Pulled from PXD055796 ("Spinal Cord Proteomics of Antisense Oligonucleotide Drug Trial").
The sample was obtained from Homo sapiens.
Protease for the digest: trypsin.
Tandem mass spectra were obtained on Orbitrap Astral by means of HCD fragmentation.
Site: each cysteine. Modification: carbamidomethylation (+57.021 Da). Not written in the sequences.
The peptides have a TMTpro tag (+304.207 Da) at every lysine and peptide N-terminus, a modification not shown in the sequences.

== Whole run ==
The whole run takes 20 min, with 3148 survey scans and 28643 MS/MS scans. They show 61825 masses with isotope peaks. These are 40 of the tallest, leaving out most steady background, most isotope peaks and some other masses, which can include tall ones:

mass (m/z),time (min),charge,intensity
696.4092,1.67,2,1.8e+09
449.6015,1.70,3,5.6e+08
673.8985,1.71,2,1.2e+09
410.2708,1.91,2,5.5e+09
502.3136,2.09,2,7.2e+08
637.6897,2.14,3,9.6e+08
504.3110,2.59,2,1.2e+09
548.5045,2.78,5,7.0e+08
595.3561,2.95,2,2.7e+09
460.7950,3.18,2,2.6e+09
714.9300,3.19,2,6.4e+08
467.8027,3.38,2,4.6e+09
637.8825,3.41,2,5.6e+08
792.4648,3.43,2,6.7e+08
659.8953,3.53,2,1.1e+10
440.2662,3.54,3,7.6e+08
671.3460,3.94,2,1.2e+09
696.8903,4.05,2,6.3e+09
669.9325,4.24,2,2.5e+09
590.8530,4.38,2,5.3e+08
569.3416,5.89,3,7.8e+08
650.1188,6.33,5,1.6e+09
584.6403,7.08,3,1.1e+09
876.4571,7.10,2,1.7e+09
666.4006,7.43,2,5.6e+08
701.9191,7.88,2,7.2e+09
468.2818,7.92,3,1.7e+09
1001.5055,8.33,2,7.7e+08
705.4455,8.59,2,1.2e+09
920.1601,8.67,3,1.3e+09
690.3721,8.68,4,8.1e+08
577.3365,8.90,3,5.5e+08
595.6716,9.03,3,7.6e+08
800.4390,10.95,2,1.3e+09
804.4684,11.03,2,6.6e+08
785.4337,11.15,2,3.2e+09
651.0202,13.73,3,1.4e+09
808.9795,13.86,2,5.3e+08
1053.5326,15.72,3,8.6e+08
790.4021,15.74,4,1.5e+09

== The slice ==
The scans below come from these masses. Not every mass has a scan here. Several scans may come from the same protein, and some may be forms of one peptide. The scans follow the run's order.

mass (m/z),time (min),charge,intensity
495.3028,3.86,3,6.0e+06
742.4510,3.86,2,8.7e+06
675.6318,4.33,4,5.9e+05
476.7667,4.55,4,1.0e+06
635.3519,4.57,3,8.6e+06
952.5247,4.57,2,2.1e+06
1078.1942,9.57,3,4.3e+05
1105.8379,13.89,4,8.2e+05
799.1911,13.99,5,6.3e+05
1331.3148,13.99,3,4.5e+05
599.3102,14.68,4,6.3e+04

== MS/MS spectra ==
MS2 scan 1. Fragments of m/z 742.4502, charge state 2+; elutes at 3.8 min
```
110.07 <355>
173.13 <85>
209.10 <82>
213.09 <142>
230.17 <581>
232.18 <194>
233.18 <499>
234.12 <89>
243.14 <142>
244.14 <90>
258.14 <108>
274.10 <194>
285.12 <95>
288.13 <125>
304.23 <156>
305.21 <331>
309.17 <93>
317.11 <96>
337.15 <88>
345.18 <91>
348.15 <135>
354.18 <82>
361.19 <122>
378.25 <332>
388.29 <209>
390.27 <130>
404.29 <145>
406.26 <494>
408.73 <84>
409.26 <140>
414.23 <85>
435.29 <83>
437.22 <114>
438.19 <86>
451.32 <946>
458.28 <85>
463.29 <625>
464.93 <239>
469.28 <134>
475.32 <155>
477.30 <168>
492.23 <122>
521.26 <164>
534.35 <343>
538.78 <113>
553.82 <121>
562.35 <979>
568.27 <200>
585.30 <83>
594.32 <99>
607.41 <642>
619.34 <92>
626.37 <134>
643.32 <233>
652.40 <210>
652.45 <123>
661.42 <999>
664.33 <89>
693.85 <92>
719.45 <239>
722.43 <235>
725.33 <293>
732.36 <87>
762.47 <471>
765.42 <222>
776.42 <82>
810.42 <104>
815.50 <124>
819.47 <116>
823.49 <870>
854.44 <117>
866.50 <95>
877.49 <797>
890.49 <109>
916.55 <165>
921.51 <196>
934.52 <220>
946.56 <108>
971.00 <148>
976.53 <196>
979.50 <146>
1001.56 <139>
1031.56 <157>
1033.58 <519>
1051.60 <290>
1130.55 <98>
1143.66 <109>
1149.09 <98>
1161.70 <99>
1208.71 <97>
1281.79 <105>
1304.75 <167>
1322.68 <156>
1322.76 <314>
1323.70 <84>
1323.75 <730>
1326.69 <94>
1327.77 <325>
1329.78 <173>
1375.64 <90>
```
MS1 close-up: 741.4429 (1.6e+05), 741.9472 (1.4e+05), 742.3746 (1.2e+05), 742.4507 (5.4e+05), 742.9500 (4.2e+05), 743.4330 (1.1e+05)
Fragment matches: b4 661.42; b3 562.35; y1 451.32; y5 823.49; b6 877.49; y3 607.41; b2 463.29; b8 1033.58; b1 406.26; b5 762.47; a3 534.35; whole tag 305.21; y4 722.43; b7 934.52; int TDG 274.10; a2 435.29
Top candidate: TGVVTDGVK
Assignment confidence: firm, 99%

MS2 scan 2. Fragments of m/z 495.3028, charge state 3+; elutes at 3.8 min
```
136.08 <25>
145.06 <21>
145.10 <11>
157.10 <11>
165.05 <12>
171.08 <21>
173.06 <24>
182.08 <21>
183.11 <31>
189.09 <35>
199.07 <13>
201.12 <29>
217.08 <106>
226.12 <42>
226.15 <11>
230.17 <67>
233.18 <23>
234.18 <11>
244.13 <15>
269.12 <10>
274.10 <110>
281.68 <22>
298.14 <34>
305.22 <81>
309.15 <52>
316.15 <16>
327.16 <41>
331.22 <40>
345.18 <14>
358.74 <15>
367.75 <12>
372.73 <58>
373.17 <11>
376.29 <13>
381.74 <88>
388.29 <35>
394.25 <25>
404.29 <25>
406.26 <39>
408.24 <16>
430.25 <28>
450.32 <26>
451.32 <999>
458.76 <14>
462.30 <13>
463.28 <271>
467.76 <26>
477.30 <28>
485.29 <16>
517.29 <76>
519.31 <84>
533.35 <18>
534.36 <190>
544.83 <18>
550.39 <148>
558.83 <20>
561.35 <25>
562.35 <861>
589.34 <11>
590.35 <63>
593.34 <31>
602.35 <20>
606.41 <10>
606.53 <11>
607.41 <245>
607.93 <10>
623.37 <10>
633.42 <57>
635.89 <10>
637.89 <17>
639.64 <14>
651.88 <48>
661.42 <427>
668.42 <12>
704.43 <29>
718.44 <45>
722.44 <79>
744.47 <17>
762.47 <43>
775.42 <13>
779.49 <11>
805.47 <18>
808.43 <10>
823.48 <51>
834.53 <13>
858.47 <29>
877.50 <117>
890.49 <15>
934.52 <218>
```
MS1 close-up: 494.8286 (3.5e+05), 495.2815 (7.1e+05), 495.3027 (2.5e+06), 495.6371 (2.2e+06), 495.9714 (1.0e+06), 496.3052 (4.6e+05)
Same neutral mass as scan 1, in a different charge state and at about the same time. The peaks in common include that scan's b4, b5, b6, b7, y1, y3, y4 and y5.
Fragment matches: y1 451.32; b3 562.35; b4 661.42; b2 463.28; y3 607.41; b7 934.52; a3 534.36; y2 550.39; b6 877.50; int TDG 274.10; int TD 217.08; whole tag 305.22; y4 722.44; a4 633.42; y5 823.48; b5 762.47; b1 406.26; int TD-CO 189.09; int VTD-H2O 298.14; int VT-H2O 183.11; int VT 201.12; y4-H2O 704.43; int DG 173.06; int DG-CO 145.06; y5-H2O 805.47; int VTD 316.15; int TD-H2O 199.07; int VTDG 373.17; int GV 157.10
Top candidate: TGVVTDGVK
Assignment confidence: firm, 99%

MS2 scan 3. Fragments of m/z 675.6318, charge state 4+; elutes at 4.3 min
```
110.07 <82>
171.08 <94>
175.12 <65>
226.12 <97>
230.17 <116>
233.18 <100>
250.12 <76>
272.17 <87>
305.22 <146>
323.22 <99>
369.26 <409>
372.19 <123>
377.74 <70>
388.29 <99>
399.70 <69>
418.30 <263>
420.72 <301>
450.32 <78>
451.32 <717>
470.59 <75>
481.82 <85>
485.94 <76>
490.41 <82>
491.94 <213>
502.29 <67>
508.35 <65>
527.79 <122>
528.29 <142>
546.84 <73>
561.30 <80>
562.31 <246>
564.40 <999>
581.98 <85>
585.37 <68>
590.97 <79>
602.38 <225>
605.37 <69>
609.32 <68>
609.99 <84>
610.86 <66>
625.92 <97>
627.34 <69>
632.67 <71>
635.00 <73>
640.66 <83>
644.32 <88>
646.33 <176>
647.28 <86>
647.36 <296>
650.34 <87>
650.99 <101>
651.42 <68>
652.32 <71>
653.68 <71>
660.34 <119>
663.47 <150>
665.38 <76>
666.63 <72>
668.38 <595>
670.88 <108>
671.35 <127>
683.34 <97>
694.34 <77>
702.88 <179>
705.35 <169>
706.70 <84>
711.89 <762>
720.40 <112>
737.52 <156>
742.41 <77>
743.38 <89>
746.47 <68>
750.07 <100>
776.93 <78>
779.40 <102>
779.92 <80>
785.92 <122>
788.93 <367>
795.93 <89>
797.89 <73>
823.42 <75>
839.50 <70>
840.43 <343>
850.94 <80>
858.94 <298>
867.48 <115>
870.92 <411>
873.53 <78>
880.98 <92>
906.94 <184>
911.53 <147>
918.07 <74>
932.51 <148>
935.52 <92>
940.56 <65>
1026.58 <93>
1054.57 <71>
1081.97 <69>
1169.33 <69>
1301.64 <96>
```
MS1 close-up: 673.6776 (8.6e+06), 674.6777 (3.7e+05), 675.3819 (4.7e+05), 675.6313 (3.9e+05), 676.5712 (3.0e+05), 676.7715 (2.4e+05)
Fragment matches: y2 564.40; b7^2+ 711.89; y1 451.32; b6^2+ 668.38; b1^2+ 369.26; b9^2+ 788.93; b7-H2O^2+ 702.88; b1 737.52; y3 663.47; whole tag 305.22; precursor-H2O^4+ 670.88; b11^2+ 880.98; y13-NH3^2+ 795.93; b3^2+ 481.82; b9-H2O^2+ 779.92; b5^2+ 610.86
Top candidate: KPQEEDSPGPSTSSVLK selected as M+1
Assignment confidence: firm, 99%

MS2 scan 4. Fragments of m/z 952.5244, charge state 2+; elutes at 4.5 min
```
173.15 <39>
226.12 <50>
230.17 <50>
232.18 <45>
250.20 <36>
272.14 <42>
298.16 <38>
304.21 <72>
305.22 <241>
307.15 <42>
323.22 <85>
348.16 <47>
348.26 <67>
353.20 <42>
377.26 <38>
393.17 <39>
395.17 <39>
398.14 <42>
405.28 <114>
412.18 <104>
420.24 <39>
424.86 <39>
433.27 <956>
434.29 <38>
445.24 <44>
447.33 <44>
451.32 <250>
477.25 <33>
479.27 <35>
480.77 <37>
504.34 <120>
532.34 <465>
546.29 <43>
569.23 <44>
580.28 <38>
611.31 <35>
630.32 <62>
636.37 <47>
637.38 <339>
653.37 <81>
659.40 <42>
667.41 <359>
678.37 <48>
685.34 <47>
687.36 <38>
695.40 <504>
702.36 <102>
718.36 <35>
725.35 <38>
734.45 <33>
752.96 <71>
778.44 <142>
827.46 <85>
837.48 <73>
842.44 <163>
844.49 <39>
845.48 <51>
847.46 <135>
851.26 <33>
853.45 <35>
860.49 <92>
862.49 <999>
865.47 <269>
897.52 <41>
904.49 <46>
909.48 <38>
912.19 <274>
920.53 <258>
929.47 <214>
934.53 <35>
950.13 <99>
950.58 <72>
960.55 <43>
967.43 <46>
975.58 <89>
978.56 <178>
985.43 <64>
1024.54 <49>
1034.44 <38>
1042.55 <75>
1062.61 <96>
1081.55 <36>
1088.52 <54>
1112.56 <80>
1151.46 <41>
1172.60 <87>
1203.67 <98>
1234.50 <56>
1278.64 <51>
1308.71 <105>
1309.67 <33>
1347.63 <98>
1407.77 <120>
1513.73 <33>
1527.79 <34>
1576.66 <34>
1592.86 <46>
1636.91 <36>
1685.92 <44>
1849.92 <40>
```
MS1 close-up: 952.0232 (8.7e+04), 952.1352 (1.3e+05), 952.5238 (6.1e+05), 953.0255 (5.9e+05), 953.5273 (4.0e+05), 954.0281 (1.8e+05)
Fragment matches: y5 862.49; b1 433.27; b3 695.40; b2 532.34; a3 667.41; y3 637.38; b5-CH4SO 865.47; precursor-CH4SO^2+ 920.53; y1 451.32; whole tag 305.22; b5 929.47; b6-CH4SO 978.56; b4 842.44; b4-CH4SO 778.44; a2 504.34; a1 405.28; y9-CH4SO 1308.71; int PQGE 412.18; b8-CH4SO 1203.67; y7 1062.61; y6 975.58; b6 1042.55; y5-NH3 845.48; int PQ 226.12; b6-H2O 1024.54; b3-NH3 678.37; int M(ox)SL 348.16; int YM(ox)S 398.14; y5-H2O 844.49; y1-NH3 434.29
Top candidate: QVYM(ox)SLPQGEK
Assignment confidence: firm, 99%

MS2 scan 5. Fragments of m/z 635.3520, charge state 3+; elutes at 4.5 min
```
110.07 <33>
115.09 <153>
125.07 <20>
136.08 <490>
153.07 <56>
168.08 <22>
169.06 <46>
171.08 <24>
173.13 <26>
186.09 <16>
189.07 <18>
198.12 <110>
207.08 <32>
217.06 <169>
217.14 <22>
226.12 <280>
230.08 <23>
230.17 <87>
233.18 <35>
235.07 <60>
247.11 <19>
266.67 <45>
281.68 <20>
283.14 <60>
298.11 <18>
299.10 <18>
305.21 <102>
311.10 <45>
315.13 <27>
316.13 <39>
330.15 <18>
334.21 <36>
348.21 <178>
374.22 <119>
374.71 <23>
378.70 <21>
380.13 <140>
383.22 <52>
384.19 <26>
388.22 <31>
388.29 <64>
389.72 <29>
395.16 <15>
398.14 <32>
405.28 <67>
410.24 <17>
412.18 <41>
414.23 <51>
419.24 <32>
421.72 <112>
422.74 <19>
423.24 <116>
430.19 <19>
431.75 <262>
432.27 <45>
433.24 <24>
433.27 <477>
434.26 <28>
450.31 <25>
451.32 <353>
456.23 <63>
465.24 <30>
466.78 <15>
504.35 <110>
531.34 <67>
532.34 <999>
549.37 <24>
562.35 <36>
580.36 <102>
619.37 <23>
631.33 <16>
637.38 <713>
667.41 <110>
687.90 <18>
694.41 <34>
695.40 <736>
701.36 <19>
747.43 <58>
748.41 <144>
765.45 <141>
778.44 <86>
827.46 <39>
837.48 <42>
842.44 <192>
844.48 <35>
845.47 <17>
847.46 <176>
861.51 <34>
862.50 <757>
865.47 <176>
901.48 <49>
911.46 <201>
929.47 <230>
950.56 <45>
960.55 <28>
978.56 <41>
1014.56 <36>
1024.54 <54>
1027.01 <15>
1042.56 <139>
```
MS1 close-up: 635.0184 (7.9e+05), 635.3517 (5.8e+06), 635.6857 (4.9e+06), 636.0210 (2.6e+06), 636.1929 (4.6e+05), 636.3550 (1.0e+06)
Same neutral mass as scan 4, at another charge and at about the same time. Shared peaks include scan 4's b2, b3, b4, b5, b6, y1, y3 and y5.
Fragment matches: b2 532.34; y5 862.50; b3 695.40; y3 637.38; imm Y 136.08; b1 433.27; y1 451.32; int PQ 226.12; y5^2+ 431.75; b5 929.47; b5-H2O 911.46; b4 842.44; b5-CH4SO 865.47; int M(ox)S-H2O 217.06; y4-NH3 748.41; y4 765.45; int YM(ox)S-H2O 380.13; b6 1042.56; y4-H2O^2+ 374.22; y5-NH3^2+ 423.24; int PQ-CO 198.12; a2 504.35; a3 667.41; whole tag 305.21; y2 580.36; b4-CH4SO 778.44; a1 405.28; int PQG 283.14; int M(ox)S 235.07; y4-H2O 747.43; b6-H2O 1024.54; y4^2+ 383.22; int YM(ox) 311.10; b6-CH4SO 978.56; int PQGE 412.18; a6 1014.56; y2-H2O 562.35; y5-H2O 844.48; int M(ox)S-CO 207.08; int YM(ox)S 398.14; int QGE 315.13; y3-H2O 619.37; y4-NH3^2+ 374.71; y2-H2O^2+ 281.68; y5-NH3 845.47; int QG 186.09
Top candidate: QVYM(ox)SLPQGEK
Assignment confidence: firm, 99%

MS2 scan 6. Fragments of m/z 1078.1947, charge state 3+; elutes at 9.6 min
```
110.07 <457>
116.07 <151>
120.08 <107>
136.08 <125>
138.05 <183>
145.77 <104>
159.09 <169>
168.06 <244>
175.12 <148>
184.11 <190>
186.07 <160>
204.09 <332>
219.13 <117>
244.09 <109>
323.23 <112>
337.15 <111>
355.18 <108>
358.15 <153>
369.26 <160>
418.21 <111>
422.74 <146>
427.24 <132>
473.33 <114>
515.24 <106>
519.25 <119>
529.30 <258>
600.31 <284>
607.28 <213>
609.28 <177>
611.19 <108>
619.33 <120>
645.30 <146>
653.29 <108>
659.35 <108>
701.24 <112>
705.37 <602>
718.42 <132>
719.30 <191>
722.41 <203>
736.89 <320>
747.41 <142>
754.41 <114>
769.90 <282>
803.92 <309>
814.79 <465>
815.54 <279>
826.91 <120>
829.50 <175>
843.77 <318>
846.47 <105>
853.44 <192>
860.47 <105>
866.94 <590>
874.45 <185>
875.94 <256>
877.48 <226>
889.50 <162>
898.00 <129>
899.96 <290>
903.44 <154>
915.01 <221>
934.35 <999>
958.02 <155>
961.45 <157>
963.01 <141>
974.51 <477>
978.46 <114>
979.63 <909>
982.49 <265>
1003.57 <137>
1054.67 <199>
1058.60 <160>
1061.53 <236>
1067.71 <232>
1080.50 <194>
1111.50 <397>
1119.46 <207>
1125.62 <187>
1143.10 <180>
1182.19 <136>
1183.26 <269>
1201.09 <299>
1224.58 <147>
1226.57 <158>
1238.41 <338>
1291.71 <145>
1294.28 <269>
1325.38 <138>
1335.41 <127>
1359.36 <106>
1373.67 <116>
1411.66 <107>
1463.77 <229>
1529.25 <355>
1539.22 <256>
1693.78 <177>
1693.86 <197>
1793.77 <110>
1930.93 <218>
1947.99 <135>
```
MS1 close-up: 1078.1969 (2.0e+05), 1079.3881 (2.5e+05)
Fragment matches: b10^2+ 705.37; b13-NH3^2+ 866.94; imm H 110.07; y9 1111.50; b11^2+ 769.90; b8-H2O 1125.62; y1 175.12; y10 1224.58; imm Y 136.08; b12^2+ 826.91
Top candidate: THDLTLASHEENPAWLPLYGSVCCR selected as M+2
Assignment confidence: fair, 65%

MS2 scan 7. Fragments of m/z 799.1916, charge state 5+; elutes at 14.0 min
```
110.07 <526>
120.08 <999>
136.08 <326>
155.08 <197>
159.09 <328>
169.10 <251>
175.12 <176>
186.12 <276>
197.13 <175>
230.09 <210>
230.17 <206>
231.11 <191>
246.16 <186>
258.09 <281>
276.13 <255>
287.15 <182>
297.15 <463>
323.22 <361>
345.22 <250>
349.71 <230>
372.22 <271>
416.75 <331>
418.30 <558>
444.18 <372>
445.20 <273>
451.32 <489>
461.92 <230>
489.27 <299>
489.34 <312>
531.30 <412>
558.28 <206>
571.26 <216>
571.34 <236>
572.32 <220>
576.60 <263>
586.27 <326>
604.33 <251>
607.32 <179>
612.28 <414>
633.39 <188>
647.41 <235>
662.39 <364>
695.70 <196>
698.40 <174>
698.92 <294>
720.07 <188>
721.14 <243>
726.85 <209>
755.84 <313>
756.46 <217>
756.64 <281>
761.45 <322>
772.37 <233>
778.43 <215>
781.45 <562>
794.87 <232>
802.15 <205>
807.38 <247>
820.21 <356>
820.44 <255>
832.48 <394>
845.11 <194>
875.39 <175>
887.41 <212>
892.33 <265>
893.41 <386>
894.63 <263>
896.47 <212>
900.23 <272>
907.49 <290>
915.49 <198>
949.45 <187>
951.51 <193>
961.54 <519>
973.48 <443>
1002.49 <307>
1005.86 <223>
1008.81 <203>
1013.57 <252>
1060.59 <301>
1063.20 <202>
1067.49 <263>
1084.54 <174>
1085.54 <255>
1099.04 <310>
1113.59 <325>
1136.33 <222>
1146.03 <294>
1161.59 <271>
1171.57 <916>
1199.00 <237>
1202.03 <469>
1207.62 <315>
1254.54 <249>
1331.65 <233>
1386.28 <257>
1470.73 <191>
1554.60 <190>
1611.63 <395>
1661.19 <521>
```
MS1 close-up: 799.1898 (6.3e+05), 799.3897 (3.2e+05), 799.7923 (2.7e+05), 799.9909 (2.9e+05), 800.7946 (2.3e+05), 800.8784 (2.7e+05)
Fragment matches: imm F 120.08; y10 1171.57; y6 781.45; b1 418.30; imm H 110.07; b7 961.54; int PAQ 297.15; int PAQWE 612.28; y4 531.30; b6 832.48; imm W 159.09; b5 761.45; b9 1207.62; b2 489.34; b8 1060.59; y15^3+ 576.60; y9-NH3 1067.49; y9 13C 1085.54; y3 345.22; y14-NH3^2+ 807.38; b4 647.41; y7 896.47; y13-H2O^2+ 726.85; y13 1470.73; y17^2+ 949.45; y2 246.16; y1 175.12; y9 1084.54
Top candidate: IAGTNAEVM(ox)PAQWEFQIGPCEGISMGDHLWVAR selected as M+1
Assignment confidence: good, 95%

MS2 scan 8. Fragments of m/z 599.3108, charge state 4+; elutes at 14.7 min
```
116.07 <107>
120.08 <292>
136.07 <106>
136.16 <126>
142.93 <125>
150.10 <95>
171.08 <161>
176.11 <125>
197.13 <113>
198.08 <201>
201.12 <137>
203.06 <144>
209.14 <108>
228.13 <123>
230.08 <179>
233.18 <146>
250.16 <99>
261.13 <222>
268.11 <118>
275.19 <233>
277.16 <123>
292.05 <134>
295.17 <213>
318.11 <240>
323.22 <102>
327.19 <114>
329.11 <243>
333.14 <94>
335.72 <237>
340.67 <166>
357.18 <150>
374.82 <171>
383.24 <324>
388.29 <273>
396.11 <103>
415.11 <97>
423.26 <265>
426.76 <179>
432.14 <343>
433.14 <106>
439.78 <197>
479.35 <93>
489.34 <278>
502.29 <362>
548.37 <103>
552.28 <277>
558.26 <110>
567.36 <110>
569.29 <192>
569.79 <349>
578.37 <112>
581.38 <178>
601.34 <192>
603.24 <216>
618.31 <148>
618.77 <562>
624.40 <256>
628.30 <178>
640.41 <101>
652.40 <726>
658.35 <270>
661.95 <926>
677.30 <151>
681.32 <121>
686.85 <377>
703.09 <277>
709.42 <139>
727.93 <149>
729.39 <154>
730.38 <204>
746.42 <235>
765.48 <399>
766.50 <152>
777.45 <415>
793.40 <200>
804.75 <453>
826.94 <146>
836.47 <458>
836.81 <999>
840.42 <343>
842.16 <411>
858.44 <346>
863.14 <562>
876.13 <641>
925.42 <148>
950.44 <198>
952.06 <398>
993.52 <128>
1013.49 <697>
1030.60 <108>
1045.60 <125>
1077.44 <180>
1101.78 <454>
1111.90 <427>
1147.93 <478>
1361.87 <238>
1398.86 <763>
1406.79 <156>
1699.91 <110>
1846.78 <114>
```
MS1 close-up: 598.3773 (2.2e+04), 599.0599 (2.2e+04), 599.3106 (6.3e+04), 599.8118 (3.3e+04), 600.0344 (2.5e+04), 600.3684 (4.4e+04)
Fragment matches: y7 858.44; y7-H2O 840.42; b2 552.28; y6 730.38; y5 601.34; y3-NH3 357.18; b5 925.42
Top candidate: SCQMNLVADLVQEVQQAR selected as M+1
Assignment confidence: tentative, 50%

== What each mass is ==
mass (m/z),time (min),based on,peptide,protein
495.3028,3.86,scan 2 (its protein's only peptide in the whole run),TGVVTDGVK,ETFB (rests on one peptide)
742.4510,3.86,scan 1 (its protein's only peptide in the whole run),TGVVTDGVK,ETFB (rests on one peptide)
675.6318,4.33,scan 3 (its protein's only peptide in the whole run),KPQEEDSPGPSTSSVLK selected as M+1,SELENOS (rests on one peptide)
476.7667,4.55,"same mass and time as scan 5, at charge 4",QVYM(ox)SLPQGEK,GLUL
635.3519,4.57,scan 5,QVYM(ox)SLPQGEK,GLUL
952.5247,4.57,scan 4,QVYM(ox)SLPQGEK,GLUL
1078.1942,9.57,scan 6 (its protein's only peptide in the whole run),THDLTLASHEENPAWLPLYGSVCCR selected as M+2 (uncertain),"RTKN (or a close relative), if the peptide is right (rests on one peptide)"
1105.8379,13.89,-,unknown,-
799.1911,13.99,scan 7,IAGTNAEVM(ox)PAQWEFQIGPCEGISMGDHLWVAR selected as M+1,GLUL
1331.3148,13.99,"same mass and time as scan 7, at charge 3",IAGTNAEVM(ox)PAQWEFQIGPCEGISMGDHLWVAR selected as M+1,GLUL
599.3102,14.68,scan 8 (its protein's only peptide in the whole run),SCQMNLVADLVQEVQQAR selected as M+1 (uncertain),"FADD, if the peptide is right (rests on one peptide)"

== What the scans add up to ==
- Scans 4, 5 and 7: 2 peptides of Glutamine synthetase (GLUL, P15104). These scans cover residues 15-25 and 190-222 of its 373 residues.